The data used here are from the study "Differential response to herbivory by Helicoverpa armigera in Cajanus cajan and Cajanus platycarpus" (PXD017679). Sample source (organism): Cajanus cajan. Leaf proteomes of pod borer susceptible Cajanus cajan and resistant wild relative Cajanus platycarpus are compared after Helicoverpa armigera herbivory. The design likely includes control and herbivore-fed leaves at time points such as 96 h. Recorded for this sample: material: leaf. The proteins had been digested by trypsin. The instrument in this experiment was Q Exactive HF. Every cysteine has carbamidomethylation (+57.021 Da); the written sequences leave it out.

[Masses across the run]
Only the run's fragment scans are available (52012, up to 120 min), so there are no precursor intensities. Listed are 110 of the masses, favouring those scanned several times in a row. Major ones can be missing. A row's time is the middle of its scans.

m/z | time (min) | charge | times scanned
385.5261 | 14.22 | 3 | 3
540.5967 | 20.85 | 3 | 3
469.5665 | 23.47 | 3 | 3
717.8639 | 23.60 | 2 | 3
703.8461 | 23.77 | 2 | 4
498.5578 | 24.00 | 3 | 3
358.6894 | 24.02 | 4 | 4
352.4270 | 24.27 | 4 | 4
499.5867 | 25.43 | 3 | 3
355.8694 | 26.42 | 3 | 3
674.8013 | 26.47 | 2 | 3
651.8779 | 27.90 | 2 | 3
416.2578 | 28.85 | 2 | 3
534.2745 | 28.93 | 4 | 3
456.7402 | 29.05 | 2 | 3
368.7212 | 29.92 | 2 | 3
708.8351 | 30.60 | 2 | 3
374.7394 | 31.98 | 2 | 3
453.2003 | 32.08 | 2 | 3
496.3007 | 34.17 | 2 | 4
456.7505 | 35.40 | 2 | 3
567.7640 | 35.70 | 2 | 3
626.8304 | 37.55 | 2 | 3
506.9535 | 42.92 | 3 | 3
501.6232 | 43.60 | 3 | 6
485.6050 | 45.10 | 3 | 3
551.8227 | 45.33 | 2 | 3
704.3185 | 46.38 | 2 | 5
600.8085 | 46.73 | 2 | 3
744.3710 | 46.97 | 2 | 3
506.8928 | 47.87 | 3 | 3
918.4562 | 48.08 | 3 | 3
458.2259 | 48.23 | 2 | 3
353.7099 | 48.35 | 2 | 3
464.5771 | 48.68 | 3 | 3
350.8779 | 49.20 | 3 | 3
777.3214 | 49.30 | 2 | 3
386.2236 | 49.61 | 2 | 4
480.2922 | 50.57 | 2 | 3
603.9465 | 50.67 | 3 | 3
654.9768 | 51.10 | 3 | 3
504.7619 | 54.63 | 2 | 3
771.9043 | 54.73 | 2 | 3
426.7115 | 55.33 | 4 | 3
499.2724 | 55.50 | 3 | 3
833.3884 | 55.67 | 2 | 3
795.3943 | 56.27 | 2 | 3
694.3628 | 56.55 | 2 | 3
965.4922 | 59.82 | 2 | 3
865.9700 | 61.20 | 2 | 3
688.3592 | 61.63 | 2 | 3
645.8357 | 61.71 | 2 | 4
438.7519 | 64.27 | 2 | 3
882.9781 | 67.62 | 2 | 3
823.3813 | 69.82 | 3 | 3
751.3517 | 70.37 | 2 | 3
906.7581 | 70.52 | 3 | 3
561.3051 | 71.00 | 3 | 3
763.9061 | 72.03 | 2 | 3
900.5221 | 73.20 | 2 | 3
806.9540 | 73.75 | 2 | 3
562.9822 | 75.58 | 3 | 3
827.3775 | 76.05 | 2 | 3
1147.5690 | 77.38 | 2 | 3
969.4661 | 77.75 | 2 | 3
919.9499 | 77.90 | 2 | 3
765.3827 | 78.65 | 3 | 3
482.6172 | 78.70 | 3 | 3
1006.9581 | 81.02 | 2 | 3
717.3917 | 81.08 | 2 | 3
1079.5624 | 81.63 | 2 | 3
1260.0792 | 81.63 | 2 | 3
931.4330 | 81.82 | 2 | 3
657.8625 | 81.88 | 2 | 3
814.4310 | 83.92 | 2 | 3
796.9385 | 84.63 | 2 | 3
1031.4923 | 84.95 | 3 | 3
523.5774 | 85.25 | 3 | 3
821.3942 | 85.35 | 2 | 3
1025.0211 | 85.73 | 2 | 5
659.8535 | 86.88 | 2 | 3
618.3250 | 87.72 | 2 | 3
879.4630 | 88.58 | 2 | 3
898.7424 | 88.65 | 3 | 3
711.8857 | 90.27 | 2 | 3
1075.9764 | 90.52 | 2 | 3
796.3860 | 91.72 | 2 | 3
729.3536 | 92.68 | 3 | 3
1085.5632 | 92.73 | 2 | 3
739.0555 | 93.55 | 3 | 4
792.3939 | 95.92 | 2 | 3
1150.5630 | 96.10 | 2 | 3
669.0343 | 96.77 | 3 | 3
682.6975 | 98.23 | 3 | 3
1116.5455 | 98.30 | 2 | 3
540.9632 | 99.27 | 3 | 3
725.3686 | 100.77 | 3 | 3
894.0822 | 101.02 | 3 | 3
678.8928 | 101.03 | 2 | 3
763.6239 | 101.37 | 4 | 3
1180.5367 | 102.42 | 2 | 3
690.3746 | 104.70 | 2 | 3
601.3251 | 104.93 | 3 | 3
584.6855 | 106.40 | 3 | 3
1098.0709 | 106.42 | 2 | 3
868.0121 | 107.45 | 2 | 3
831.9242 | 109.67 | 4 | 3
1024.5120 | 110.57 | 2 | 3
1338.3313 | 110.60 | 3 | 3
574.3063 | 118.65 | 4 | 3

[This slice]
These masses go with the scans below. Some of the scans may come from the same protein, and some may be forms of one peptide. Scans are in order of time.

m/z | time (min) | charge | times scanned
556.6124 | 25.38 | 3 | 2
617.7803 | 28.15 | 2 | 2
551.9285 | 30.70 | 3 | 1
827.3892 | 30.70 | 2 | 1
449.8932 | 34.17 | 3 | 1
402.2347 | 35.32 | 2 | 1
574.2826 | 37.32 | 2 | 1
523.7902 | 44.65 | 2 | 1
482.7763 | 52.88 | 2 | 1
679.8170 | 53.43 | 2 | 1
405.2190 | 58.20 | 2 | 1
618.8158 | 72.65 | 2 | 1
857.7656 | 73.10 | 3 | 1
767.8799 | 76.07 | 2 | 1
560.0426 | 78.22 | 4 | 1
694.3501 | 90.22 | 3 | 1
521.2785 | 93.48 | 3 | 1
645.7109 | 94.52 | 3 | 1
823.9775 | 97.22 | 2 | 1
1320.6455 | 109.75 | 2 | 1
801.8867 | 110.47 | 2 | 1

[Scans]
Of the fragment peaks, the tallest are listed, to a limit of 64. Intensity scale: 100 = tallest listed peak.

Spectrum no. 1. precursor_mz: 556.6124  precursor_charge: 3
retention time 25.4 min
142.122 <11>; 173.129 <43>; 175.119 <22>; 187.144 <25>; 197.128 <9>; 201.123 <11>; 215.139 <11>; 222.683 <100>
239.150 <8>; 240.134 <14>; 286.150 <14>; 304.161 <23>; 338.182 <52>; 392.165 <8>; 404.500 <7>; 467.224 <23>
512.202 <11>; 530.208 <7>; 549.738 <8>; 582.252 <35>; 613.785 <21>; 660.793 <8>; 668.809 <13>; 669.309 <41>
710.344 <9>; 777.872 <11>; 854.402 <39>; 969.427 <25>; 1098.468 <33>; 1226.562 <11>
Best match: ITVQKEDGSKDEYR
Match confidence: 0.99
Source protein: a variant or close relative of rRNA 2'-O-methyltransferase fibrillarin 2 (KK1_029475, A0A151S251)
Ions assigned:
173.129  int. TV-CO
175.119  y1
187.144  a2
197.128  b2-H2O
201.123  int. TV
215.139  b2
338.182  y2
467.224  y3
549.738  y9^2
582.252  y4
613.785  y10^2
668.809  y11-H2O^2
710.344  y5
777.872  y13^2
854.402  y7
969.427  y8
1098.468  y9
1226.562  y10

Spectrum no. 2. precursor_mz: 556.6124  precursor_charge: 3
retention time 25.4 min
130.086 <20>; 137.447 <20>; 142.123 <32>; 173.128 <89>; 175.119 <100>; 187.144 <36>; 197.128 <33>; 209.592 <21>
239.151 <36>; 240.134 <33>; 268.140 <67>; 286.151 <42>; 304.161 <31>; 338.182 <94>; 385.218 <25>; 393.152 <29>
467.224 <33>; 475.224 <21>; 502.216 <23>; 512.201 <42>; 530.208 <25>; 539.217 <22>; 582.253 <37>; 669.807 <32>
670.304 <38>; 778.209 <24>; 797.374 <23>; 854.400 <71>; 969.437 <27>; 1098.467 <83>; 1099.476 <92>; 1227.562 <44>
Same precursor as scan 1 and at about the same time. The peaks in common include that scan's y1, y2, y3, y4, y7 and y9.
Best match: ITVQKEDGSKDEYR
Match confidence: 0.99
Source protein: a variant or close relative of rRNA 2'-O-methyltransferase fibrillarin 2 (KK1_029475, A0A151S251)
Ions assigned:
175.119  y1
187.144  a2
197.128  b2-H2O
338.182  y2
467.224  y3
582.253  y4
797.374  y6
854.400  y7
1098.467  y9
1099.476  y9+i

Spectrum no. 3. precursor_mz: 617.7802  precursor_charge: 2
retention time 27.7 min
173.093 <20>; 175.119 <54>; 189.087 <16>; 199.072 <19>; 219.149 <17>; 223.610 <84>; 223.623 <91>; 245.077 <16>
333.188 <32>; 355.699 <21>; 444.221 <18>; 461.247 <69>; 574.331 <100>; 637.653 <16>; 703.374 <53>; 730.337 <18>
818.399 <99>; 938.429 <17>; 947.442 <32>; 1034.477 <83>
Best match: EASEDEIQSAR
Match confidence: 0.99
Source protein: Retrovirus-related Pol polyprotein from transposon 17.6 (KK1_041918, A0A151R340)
Ions assigned:
173.093  a2
175.119  y1
245.077  int. ED
333.188  y3
444.221  y4-NH3
461.247  y4
574.331  y5
703.374  y6
818.399  y7
947.442  y8
1034.477  y9

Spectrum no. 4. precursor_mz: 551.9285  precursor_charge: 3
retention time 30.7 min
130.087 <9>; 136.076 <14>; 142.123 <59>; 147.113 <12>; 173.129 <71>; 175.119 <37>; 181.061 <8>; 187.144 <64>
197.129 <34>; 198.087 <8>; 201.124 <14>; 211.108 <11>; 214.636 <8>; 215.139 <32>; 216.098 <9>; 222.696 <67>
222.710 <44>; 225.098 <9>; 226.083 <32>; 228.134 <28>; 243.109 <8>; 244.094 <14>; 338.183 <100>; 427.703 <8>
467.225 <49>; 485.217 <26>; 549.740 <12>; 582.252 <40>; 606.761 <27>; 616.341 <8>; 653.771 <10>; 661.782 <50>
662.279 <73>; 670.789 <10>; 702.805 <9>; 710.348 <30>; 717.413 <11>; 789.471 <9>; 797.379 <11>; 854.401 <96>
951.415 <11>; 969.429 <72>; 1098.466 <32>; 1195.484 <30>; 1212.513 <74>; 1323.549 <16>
Best match: ITVQNEDGSKDEYR
Match confidence: 0.99
Source protein: rRNA 2'-O-methyltransferase fibrillarin 2 (KK1_029475, A0A151S251)
Ions assigned:
136.076  immonium Y
173.129  int. TV-CO
175.119  y1
187.144  a2
197.129  b2-H2O
201.124  int. TV
215.139  b2
216.098  int. NE-CO
226.083  int. NE-H2O
228.134  int. VQ
243.109  int. QN
244.094  int. NE
338.183  y2
427.703  y7^2
467.225  y3
485.217  y8^2
549.740  y9^2
582.252  y4
606.761  y10^2
661.782  y11-H2O^2
662.279  y11-NH3^2
670.789  y11^2
710.348  y5
797.379  y6
854.401  y7
951.415  y8-H2O
969.429  y8
1098.466  y9
1195.484  y10-NH3
1212.513  y10
1323.549  y11-NH3

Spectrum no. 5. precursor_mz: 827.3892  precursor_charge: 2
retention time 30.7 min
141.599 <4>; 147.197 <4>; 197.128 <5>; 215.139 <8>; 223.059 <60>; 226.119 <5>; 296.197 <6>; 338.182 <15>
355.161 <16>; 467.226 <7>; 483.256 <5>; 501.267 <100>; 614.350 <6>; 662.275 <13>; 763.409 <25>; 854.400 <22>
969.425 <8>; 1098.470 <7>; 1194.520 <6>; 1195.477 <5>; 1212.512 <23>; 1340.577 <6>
Same neutral mass as scan 4, in a different charge state and at about the same time. Recurring here: that scan's b2, y2, y3, y7, y8, y9 and y10.
Best match: ITVQNEDGSKDEYR
Match confidence: 0.99
Source protein: rRNA 2'-O-methyltransferase fibrillarin 2 (KK1_029475, A0A151S251)
Ions assigned:
197.128  b2-H2O
215.139  b2
296.197  b3-H2O
338.182  y2
467.226  y3
662.275  y11-NH3^2
854.400  y7
969.425  y8
1098.470  y9
1195.477  y10-NH3
1212.512  y10
1340.577  y11

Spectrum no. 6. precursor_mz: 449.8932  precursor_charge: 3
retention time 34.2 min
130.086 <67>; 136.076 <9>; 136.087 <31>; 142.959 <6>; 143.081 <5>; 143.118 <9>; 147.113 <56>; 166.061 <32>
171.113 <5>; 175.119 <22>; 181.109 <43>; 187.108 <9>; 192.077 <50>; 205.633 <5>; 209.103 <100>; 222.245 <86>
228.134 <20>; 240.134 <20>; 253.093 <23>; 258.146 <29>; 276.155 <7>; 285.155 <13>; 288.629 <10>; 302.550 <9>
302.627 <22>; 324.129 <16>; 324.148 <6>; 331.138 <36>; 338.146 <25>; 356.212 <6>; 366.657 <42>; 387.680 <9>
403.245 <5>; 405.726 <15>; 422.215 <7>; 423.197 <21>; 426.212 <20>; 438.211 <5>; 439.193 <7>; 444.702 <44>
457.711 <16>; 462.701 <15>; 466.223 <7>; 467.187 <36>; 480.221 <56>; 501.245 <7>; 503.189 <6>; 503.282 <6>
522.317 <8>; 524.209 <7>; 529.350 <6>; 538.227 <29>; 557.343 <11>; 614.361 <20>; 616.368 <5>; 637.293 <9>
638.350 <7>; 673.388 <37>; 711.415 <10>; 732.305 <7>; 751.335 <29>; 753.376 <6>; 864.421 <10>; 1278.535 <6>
Best match: AHDVDHGLNLEK
Match confidence: 0.99
Source protein: Glutathione-regulated potassium-efflux system protein kefC (KK1_019010, A0A151TBN2)
Ions assigned:
130.086  y1-NH3
143.118  int. GL-CO
147.113  y1
171.113  int. GL
181.109  a2
209.103  b2
228.134  int. LN
253.093  int. HD
258.146  y2-H2O
276.155  y2
285.155  int. GLN
324.129  b3
338.146  b6^2
366.657  b7^2
405.726  y7^2
422.215  int. HGLN
423.197  b4
426.212  y11^3
467.187  int. HDVD
480.221  b9^2
503.282  y4
538.227  b5
616.368  y5
673.388  y6
732.305  b7

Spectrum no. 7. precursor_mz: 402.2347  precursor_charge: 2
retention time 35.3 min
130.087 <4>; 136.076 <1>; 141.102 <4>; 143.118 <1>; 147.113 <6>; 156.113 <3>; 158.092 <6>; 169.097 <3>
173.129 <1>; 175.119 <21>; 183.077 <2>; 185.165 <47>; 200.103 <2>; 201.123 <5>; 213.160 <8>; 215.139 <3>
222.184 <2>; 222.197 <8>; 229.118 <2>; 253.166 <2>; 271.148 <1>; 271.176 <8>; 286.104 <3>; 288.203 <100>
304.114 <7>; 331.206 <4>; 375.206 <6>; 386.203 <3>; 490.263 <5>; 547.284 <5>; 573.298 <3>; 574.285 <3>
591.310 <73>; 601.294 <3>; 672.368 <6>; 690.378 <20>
Best match: IVTSDLR
Match confidence: 0.99
Source protein: Protoporphyrinogen oxidase (KK1_017948, A0A151T8J4)
Ions assigned:
158.092  y1-NH3
173.129  int. VT-CO
175.119  y1
185.165  a2
201.123  int. VT
213.160  b2
229.118  int. DL
271.176  y2-NH3
286.104  int. TSD-H2O
288.203  y2
304.114  int. TSD
386.203  y3-NH3
490.263  y4
573.298  y5-H2O
574.285  y5-NH3
591.310  y5
672.368  y6-H2O
690.378  y6

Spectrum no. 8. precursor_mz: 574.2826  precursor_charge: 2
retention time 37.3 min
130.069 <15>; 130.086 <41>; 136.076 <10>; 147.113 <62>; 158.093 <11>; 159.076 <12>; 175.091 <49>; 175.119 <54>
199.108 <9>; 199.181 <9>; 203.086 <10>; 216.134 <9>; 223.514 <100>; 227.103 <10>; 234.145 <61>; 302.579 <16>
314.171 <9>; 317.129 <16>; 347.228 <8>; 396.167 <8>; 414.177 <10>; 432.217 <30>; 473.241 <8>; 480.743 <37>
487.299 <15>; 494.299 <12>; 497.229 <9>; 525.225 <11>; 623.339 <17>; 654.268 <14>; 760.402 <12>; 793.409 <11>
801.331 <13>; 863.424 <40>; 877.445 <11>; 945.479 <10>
Best match: MANAHEFISK
Match confidence: 0.99
Source protein: ABC transporter B family member 27 (KK1_002959, A0A151SPJ5)
Ions assigned:
130.086  y1-NH3
147.113  y1
175.091  a2
203.086  b2
216.134  y2-H2O
234.145  y2
317.129  b3
347.228  y3
396.167  int. HEF-H2O
414.177  int. HEF
473.241  y8^2
494.299  y4
497.229  a5
525.225  b5
623.339  y5
654.268  b6
760.402  y6
801.331  b7
945.479  y8

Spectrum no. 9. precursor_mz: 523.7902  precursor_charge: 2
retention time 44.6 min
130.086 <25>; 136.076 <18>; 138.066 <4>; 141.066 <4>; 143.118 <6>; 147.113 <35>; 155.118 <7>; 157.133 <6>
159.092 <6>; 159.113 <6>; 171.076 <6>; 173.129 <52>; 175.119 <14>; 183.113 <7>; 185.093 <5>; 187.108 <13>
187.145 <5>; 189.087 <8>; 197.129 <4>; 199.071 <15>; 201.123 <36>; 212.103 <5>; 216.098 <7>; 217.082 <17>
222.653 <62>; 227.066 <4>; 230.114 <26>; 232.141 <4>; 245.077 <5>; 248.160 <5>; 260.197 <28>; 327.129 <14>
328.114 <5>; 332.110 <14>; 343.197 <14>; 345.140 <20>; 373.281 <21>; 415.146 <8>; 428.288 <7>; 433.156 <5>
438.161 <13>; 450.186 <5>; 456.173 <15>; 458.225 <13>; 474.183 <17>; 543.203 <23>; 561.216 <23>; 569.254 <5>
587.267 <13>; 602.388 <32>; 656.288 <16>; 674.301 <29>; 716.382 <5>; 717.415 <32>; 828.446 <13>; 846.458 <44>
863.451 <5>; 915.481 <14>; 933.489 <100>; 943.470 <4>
Best match: LSEDTQIIK
Match confidence: 0.99
Source protein: ABC transporter B family member 27 (KK1_002959, A0A151SPJ5)
Ions assigned:
130.086  y1-NH3
147.113  y1
173.129  a2
183.113  b2-H2O
189.087  int. SE-CO
199.071  int. SE-H2O
201.123  b2
212.103  int. TQ-H2O
217.082  int. SE
227.066  int. ED-H2O
230.114  int. TQ
245.077  int. ED
260.197  y2
327.129  int. DTQ-H2O
332.110  int. SED
343.197  int. TQI
345.140  int. DTQ
373.281  y3
433.156  int. SEDT
458.225  int. DTQI
474.183  int. EDTQ
602.388  y5
656.288  b6-H2O
674.301  b6
717.415  y6
828.446  y7-H2O
846.458  y7
915.481  y8-H2O
933.489  y8

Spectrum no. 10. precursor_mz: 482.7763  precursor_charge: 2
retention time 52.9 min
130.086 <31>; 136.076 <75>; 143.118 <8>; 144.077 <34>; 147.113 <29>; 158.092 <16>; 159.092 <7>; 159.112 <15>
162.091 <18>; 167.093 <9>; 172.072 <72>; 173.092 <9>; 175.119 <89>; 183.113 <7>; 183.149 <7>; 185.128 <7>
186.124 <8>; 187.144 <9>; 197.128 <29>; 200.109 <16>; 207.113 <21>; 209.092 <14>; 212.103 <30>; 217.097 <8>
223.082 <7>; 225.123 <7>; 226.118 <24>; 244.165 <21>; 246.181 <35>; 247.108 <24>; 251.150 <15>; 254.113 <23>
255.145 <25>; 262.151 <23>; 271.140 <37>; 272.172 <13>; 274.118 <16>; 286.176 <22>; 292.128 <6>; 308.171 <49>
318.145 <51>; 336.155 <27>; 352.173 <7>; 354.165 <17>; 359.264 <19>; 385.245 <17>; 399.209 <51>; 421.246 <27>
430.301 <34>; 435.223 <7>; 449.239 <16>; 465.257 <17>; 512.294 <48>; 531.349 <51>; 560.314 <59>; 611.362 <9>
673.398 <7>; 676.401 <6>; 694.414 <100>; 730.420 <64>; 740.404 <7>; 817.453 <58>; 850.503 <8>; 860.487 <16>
Best match: NGVYTALVK
Match confidence: 0.99
Source protein: ABC transporter B family member 27 (KK1_002959, A0A151SPJ5)
Ions assigned:
130.086  y1-NH3
136.076  immonium Y
144.077  a2
147.113  y1
172.072  b2
246.181  y2
254.113  b3-NH3
271.140  b3
286.176  int. TAL
318.145  int. YTA-H2O
336.155  int. YTA
359.264  y3
385.245  int. TALV
430.301  y4
435.223  int. VYTA
449.239  int. YTAL
531.349  y5
676.401  y6-H2O
694.414  y6
850.503  y8

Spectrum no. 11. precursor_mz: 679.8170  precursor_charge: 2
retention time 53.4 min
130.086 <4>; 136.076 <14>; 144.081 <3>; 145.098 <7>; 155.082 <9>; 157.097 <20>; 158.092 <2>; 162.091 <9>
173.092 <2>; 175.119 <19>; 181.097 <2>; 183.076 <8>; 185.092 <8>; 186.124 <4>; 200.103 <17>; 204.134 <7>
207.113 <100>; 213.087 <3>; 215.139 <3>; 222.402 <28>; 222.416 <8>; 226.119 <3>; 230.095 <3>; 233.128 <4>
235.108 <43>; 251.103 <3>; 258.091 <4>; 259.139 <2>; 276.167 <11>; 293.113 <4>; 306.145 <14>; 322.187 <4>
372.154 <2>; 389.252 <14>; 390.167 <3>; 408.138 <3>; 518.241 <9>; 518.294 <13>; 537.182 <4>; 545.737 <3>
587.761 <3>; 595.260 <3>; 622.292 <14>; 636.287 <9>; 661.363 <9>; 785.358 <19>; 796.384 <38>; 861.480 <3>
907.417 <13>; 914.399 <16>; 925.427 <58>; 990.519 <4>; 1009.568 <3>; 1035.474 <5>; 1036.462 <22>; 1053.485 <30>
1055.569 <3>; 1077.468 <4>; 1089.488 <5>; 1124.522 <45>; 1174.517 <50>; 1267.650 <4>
Best match: SFAQEDYEITR
Match confidence: 0.99
Source protein: ABC transporter B family member 27 (KK1_002959, A0A151SPJ5)
Ions assigned:
136.076  immonium Y
158.092  y1-NH3
175.119  y1
200.103  int. AQ
207.113  a2
215.139  int. IT
235.108  b2
259.139  y2-NH3
276.167  y2
293.113  int. YE
306.145  b3
389.252  y3
408.138  int. EDY
518.241  y8-H2O^2
518.294  y4
537.182  int. EDYE
796.384  y6
907.417  y7-H2O
925.427  y7
1035.474  y8-H2O
1036.462  y8-NH3
1053.485  y8
1124.522  y9

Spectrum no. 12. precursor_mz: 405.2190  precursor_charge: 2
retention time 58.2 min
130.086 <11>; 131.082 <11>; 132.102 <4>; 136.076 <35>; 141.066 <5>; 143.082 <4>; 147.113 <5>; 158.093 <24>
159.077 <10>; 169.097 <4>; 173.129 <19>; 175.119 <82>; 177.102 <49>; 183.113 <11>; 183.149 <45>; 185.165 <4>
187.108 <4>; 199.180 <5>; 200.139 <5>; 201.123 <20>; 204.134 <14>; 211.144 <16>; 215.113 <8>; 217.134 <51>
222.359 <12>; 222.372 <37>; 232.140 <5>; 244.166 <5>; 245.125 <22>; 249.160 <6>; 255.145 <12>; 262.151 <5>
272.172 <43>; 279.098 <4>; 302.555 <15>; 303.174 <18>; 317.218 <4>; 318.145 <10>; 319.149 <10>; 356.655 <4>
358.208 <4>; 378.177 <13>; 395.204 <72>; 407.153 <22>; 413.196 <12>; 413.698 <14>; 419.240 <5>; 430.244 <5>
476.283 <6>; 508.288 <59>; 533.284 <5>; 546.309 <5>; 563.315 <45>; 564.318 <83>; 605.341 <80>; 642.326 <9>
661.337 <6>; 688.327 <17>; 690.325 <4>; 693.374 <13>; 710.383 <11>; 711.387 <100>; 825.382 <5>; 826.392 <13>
Best match: GFPLYGR
Match confidence: 0.90
Source protein: Protoporphyrinogen oxidase (KK1_017948, A0A151T8J4)
Ions assigned:
136.076  immonium Y
158.093  y1-NH3
175.119  y1
177.102  a2
215.113  y2-NH3
232.140  y2
303.174  y5^2
378.177  y3-NH3
395.204  y3
508.288  y4
605.341  y5

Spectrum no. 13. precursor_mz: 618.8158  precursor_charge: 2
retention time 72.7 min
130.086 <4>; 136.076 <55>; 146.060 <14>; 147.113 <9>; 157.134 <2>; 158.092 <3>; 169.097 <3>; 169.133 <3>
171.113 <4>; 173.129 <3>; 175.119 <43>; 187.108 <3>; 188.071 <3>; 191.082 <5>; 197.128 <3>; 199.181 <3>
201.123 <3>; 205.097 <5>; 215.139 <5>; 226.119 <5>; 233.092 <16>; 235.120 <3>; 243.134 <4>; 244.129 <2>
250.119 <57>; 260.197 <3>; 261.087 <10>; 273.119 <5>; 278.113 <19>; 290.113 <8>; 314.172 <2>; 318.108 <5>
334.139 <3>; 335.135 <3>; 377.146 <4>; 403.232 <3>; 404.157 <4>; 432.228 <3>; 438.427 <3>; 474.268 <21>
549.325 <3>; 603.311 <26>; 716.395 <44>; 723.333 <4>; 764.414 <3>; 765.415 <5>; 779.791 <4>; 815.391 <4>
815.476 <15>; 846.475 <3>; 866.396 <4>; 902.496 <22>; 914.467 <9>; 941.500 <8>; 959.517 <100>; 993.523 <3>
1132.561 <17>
Best match: NYGSVLEAIDR
Match confidence: 0.99
Source protein: Protoporphyrinogen oxidase (KK1_017948, A0A151T8J4)
Ions assigned:
136.076  immonium Y
158.092  y1-NH3
169.097  int. SV-H2O
175.119  y1
187.108  int. SV
215.139  int. LE-CO
226.119  int. GSV-H2O
243.134  int. LE
244.129  int. GSV
250.119  a2
261.087  b2-NH3
273.119  y2-NH3
278.113  b2
314.172  int. LEA
318.108  b3-NH3
335.135  b3
403.232  y3
404.157  b4-H2O
474.268  y4
603.311  y5
716.395  y6
902.496  y8
941.500  y9-H2O
959.517  y9

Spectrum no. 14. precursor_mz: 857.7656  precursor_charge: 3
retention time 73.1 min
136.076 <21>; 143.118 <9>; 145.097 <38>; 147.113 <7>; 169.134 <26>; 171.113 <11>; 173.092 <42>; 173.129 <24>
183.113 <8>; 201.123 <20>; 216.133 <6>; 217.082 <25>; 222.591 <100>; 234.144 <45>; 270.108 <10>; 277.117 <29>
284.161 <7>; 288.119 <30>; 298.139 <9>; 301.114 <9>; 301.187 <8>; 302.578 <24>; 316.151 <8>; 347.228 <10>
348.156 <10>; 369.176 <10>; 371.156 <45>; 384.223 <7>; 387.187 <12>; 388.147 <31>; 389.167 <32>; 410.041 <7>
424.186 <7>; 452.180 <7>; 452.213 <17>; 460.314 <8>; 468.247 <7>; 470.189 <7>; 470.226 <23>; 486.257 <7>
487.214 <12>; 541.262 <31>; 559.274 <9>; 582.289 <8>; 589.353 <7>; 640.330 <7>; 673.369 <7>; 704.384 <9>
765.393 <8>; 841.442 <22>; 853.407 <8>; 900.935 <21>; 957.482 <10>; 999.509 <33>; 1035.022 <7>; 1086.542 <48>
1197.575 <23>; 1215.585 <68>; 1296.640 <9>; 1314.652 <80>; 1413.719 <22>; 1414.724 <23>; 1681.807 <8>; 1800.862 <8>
Best match: TADTVAVISDGQVVESGTHDELLSK
Match confidence: 0.99
Source protein: ABC transporter B family member 27 (KK1_002959, A0A151SPJ5)
Ions assigned:
143.118  int. VA-CO
145.097  a2
147.113  y1
171.113  int. VA
173.092  b2
173.129  int. TV-CO
183.113  int. TV-H2O
201.123  int. TV
216.133  y2-H2O
217.082  int. DT
234.144  y2
270.108  b3-H2O
288.119  b3
298.139  int. DTV-H2O
301.114  int. DGQ
316.151  int. DTV
347.228  y3
371.156  b4-H2O
384.223  int. GQVV
387.187  int. ADTV
388.147  int. SDGQ
389.167  b4
460.314  y4
470.226  b5-H2O
541.262  b6-H2O
559.274  b6
589.353  y5
640.330  b7-H2O
704.384  y6
841.442  y7
900.935  y17^2
957.482  y18^2
999.509  y9
1086.542  y10
1197.575  y11-H2O
1215.585  y11
1296.640  y12-H2O
1314.652  y12
1413.719  y13
1414.724  y13+i
1800.862  y17

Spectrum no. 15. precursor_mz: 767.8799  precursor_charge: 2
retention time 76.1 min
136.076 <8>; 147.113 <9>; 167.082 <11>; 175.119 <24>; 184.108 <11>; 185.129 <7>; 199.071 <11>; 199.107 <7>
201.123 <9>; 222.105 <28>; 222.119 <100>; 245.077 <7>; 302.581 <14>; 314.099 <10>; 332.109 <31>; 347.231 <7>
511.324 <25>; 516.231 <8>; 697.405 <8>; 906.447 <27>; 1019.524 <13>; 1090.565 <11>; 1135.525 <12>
Best match: DTDLAIDDESLLSK
Match confidence: 0.90
Source protein: Glutathione-regulated potassium-efflux system protein kefC (KK1_019010, A0A151TBN2)
Ions assigned:
147.113  y1
199.071  b2-H2O
314.099  b3-H2O
332.109  b3
347.231  y3
516.231  b5
906.447  y8
1019.524  y9
1090.565  y10

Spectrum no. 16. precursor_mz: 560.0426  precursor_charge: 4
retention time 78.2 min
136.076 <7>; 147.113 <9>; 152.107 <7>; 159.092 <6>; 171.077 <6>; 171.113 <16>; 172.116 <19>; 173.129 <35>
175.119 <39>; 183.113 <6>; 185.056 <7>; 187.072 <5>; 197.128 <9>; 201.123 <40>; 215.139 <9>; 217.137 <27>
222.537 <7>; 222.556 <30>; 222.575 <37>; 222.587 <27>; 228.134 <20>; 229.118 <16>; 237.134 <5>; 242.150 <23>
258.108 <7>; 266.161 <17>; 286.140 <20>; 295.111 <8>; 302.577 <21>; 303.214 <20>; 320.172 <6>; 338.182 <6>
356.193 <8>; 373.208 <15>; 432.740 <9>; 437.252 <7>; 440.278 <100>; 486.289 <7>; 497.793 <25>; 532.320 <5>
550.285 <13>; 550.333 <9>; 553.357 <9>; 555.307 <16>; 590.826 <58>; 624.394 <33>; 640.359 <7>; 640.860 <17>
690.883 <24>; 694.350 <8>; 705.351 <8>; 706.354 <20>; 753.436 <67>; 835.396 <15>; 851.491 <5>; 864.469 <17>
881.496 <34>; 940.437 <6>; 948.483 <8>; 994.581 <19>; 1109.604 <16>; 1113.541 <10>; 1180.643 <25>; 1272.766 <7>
Best match: GGIQLDDSATVADLQEAIHKR
Match confidence: 0.99
Source protein: Trans-2,3-enoyl-CoA reductase (KK1_005784, A0A151U1N5)
Ions assigned:
171.113  int. GI
173.129  int. TV-CO
175.119  y1
183.113  int. TV-H2O
187.072  int. AD
201.123  int. TV
228.134  b3
229.118  int. LD
242.150  int. IQ
258.108  int. QE
266.161  int. HK
286.140  int. VAD
303.214  y2
338.182  b4-H2O
356.193  b4
432.740  y7-NH3^2
440.278  y3
497.793  y8^2
553.357  y4
555.307  y9^2
590.826  y10^2
624.394  y5
640.359  y11^2
690.883  y12^2
753.436  y6
864.469  y7-NH3
881.496  y7
940.437  b10-H2O
994.581  y8
1109.604  y9
1180.643  y10

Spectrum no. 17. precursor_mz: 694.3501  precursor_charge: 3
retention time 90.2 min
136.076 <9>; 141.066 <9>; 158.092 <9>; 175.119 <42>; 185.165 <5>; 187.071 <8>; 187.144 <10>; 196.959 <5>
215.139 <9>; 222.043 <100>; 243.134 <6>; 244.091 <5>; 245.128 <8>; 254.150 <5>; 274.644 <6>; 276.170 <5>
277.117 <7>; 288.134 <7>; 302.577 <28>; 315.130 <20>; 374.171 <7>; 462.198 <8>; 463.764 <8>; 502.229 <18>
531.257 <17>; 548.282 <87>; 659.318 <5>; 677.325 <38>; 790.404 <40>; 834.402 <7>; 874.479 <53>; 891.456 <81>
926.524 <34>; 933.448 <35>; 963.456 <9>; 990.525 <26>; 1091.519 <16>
Best match: ADQFKPFEQVTLEPFER
Match confidence: 0.99
Source protein: rRNA 2'-O-methyltransferase fibrillarin 2 (KK1_029475, A0A151S251)
Ions assigned:
158.092  y1-NH3
175.119  y1
187.071  b2
187.144  int. TL-CO
215.139  int. TL
243.134  int. LE
244.091  int. DQ
245.128  int. PF
274.644  y4^2
276.170  int. FK
277.117  int. FE
315.130  b3
374.171  int. PFE
462.198  b4
502.229  int. PFEQ
531.257  y4-NH3
548.282  y4
659.318  y5-H2O
677.325  y5
790.404  y6
891.456  y7
963.456  b8
990.525  y8
1091.519  b9

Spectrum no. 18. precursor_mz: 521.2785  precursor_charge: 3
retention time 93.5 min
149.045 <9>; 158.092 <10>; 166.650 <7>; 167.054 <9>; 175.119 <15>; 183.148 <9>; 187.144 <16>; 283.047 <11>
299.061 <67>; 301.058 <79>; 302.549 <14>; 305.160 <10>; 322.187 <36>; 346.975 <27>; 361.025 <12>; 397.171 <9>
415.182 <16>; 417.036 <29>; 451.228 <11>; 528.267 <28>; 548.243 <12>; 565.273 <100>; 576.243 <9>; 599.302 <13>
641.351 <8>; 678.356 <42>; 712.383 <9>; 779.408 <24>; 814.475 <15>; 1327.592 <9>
Best match: LPTSEIAATINEFR
Match confidence: 0.99
Source protein: Glutathione-regulated potassium-efflux system protein kefC (KK1_019010, A0A151TBN2)
Ions assigned:
158.092  y1-NH3
175.119  y1
183.148  a2
305.160  y2-NH3
322.187  y2
415.182  int. PTSE
451.228  y3
528.267  b5
548.243  y4-NH3
565.273  y4
599.302  int. PTSEIA
641.351  b6
678.356  y5
712.383  b7
779.408  y6

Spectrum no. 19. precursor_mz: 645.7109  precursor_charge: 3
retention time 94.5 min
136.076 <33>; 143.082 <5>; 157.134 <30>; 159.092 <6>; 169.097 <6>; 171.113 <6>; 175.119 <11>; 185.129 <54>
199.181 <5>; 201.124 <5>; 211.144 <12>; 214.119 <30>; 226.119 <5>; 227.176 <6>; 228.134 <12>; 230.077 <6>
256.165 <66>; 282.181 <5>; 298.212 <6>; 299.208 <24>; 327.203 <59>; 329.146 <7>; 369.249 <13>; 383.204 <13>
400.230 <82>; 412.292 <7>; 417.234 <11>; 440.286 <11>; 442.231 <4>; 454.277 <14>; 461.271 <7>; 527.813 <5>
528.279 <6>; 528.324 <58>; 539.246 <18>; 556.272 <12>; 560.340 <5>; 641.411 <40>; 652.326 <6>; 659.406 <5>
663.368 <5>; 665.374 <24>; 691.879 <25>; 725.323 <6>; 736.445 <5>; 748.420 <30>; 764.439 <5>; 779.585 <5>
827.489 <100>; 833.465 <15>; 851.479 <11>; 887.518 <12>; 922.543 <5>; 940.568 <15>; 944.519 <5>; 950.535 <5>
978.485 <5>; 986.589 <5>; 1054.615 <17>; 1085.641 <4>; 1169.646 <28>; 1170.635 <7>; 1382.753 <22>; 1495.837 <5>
Best match: LAAAILGGVDNIWIKPGAR
Match confidence: 0.99
Source protein: rRNA 2'-O-methyltransferase fibrillarin 2 (KK1_029475, A0A151S251)
Ions assigned:
143.082  int. AA
157.134  a2
159.092  immonium W
171.113  int. LG
175.119  y1
185.129  b2
199.181  int. IL-CO
214.119  int. AAA
226.119  int. PGA
227.176  int. IL
228.134  int. NI
230.077  int. DN
256.165  b3
298.212  int. AIL
299.208  a4
327.203  b4
329.146  int. VDN
369.249  int. AAIL
383.204  y4-NH3
400.230  y4
412.292  a5
440.286  b5
442.231  int. VDNI
527.813  y9^2
528.324  y5
641.411  y6
663.368  y12^2
691.879  y13^2
748.420  y14^2
827.489  y7
940.568  y8
1054.615  y9
1169.646  y10
1382.753  y13
1495.837  y14

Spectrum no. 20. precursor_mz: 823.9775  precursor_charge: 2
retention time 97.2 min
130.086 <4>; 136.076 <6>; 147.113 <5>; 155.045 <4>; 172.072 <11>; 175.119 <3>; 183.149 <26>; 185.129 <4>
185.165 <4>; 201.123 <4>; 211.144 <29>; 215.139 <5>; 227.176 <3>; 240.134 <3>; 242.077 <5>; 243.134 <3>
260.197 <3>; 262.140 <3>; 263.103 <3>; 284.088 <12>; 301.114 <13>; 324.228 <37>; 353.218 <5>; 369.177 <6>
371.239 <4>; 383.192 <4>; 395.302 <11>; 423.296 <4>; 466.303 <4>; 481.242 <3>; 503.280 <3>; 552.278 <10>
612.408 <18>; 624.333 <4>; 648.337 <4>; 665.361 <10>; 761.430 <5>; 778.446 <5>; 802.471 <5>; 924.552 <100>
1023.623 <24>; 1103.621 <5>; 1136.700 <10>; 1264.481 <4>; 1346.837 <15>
Best match: NGEPLLVPTNPAALLK
Match confidence: 0.99
Source protein: Protoporphyrinogen oxidase (KK1_017948, A0A151T8J4)
Ions assigned:
130.086  y1-NH3
147.113  y1
155.045  b2-NH3
172.072  b2
183.149  int. PL-CO
185.129  int. AL
211.144  int. PL
227.176  int. LL
240.134  int. PAA
260.197  y2
284.088  b3-NH3
301.114  b3
324.228  int. PLL
353.218  int. PAAL
423.296  int. PLLV
466.303  int. PAALL
481.242  int. PTNPA
552.278  int. PTNPAA
612.408  y6
624.333  b6
924.552  y9
1023.623  y10
1136.700  y11
1346.837  y13

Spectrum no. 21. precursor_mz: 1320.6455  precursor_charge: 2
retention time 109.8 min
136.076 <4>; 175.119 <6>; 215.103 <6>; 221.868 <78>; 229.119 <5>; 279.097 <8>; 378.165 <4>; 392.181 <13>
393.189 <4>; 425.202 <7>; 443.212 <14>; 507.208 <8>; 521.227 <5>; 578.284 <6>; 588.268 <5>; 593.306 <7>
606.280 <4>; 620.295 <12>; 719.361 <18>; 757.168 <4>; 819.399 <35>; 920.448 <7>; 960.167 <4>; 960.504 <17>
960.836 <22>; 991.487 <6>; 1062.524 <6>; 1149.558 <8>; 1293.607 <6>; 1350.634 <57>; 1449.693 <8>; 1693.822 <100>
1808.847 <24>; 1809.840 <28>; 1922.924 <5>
Best match: EVVDYLIDPFVGGSSAAAP(+15.99)E(+14.02)SLSMR
Match confidence: 0.50
Next best: EVVDYLIDPFVGGSSAAAPE(+14.02)SLSM(+15.99)R 0.30
These differ only in where the modification sits.
Source protein: Protoporphyrinogen oxidase (KK1_017948, A0A151T8J4), if the peptide is right
Ions assigned, assuming the first:
136.076  immonium Y
175.119  y1
215.103  int. VD
229.119  b2
279.097  int. DY
378.165  int. VDY
392.181  int. DYL
393.189  y3
425.202  b4-H2O
443.212  b4
578.284  a5
588.268  b5-H2O
593.306  y5
606.280  b5
719.361  b6
920.448  y8
991.487  y9
1062.524  y10
1149.558  y11
1293.607  y13
1350.634  y14
1449.693  y15
1693.822  y17
1808.847  y18
1809.840  y18+i

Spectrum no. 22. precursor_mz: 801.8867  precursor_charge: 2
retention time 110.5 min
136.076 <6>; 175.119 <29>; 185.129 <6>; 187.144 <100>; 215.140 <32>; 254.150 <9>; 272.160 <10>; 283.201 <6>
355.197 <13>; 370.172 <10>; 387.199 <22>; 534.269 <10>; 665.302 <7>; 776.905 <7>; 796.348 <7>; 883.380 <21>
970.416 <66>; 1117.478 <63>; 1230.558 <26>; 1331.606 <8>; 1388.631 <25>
Best match: TLGTLFSSMMFPDR
Match confidence: 0.99
Source protein: Protoporphyrinogen oxidase (KK1_017948, A0A151T8J4)
Ions assigned:
175.119  y1
187.144  a2
215.140  b2
254.150  b3-H2O
272.160  b3
355.197  b4-H2O
370.172  y3-NH3
387.199  y3
534.269  y4
665.302  y5
796.348  y6
883.380  y7
970.416  y8
1117.478  y9
1230.558  y10
1331.606  y11
1388.631  y12

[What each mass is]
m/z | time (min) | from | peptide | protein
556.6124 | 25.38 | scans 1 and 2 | ITVQKEDGSKDEYR | a variant or close relative of rRNA 2'-O-methyltransferase fibrillarin 2 (A0A151S251)
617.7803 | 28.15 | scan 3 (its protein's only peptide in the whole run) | EASEDEIQSAR | Retrovirus-related Pol polyprotein from transposon 17.6 (A0A151R340) (rests on one peptide)
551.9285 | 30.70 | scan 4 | ITVQNEDGSKDEYR | rRNA 2'-O-methyltransferase fibrillarin 2 (A0A151S251)
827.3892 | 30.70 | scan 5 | ITVQNEDGSKDEYR | rRNA 2'-O-methyltransferase fibrillarin 2 (A0A151S251)
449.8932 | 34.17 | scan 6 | AHDVDHGLNLEK | Glutathione-regulated potassium-efflux system protein kefC (A0A151TBN2)
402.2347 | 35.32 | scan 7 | IVTSDLR | Protoporphyrinogen oxidase (A0A151T8J4)
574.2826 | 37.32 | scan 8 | MANAHEFISK | ABC transporter B family member 27 (A0A151SPJ5)
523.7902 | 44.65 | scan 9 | LSEDTQIIK | ABC transporter B family member 27 (A0A151SPJ5)
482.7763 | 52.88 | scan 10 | NGVYTALVK | ABC transporter B family member 27 (A0A151SPJ5)
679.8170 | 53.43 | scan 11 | SFAQEDYEITR | ABC transporter B family member 27 (A0A151SPJ5)
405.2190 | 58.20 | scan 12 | GFPLYGR | Protoporphyrinogen oxidase (A0A151T8J4)
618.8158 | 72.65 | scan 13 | NYGSVLEAIDR | Protoporphyrinogen oxidase (A0A151T8J4)
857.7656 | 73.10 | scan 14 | TADTVAVISDGQVVESGTHDELLSK | ABC transporter B family member 27 (A0A151SPJ5)
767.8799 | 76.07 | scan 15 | DTDLAIDDESLLSK | Glutathione-regulated potassium-efflux system protein kefC (A0A151TBN2)
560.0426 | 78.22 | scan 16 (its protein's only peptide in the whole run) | GGIQLDDSATVADLQEAIHKR | Trans-2,3-enoyl-CoA reductase (A0A151U1N5) (rests on one peptide)
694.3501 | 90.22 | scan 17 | ADQFKPFEQVTLEPFER | rRNA 2'-O-methyltransferase fibrillarin 2 (A0A151S251)
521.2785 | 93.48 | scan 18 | LPTSEIAATINEFR | Glutathione-regulated potassium-efflux system protein kefC (A0A151TBN2)
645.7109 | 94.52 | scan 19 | LAAAILGGVDNIWIKPGAR | rRNA 2'-O-methyltransferase fibrillarin 2 (A0A151S251)
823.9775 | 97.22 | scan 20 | NGEPLLVPTNPAALLK | Protoporphyrinogen oxidase (A0A151T8J4)
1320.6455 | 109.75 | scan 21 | EVVDYLIDPFVGGSSAAAP(+15.99)E(+14.02)SLSMR (only a guess) | Protoporphyrinogen oxidase (A0A151T8J4), if the peptide is right
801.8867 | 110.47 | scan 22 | TLGTLFSSMMFPDR | Protoporphyrinogen oxidase (A0A151T8J4)

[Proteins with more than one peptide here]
- Scans 1, 2, 4, 5, 17 and 19: 4 peptides of rRNA 2'-O-methyltransferase fibrillarin 2 (KK1_029475, A0A151S251) or of its close relatives.
- Scans 6, 15 and 18: 3 peptides of Glutathione-regulated potassium-efflux system protein kefC (KK1_019010, A0A151TBN2). These scans cover residues 236-249, 921-932 and 959-972 of its 1021 residues.
- Scans 7, 12, 13, 20 and 22: 5 peptides of Protoporphyrinogen oxidase (KK1_017948, A0A151T8J4). These scans cover residues 103-118, 366-379, 410-416 and 436-453 of its 508 residues. Scan 21 may belong here too.
- Scans 8, 9, 10, 11 and 14: 5 peptides of ABC transporter B family member 27 (KK1_002959, A0A151SPJ5). These scans cover residues 169-177, 260-270, 500-509 and 588-621 of its 633 residues.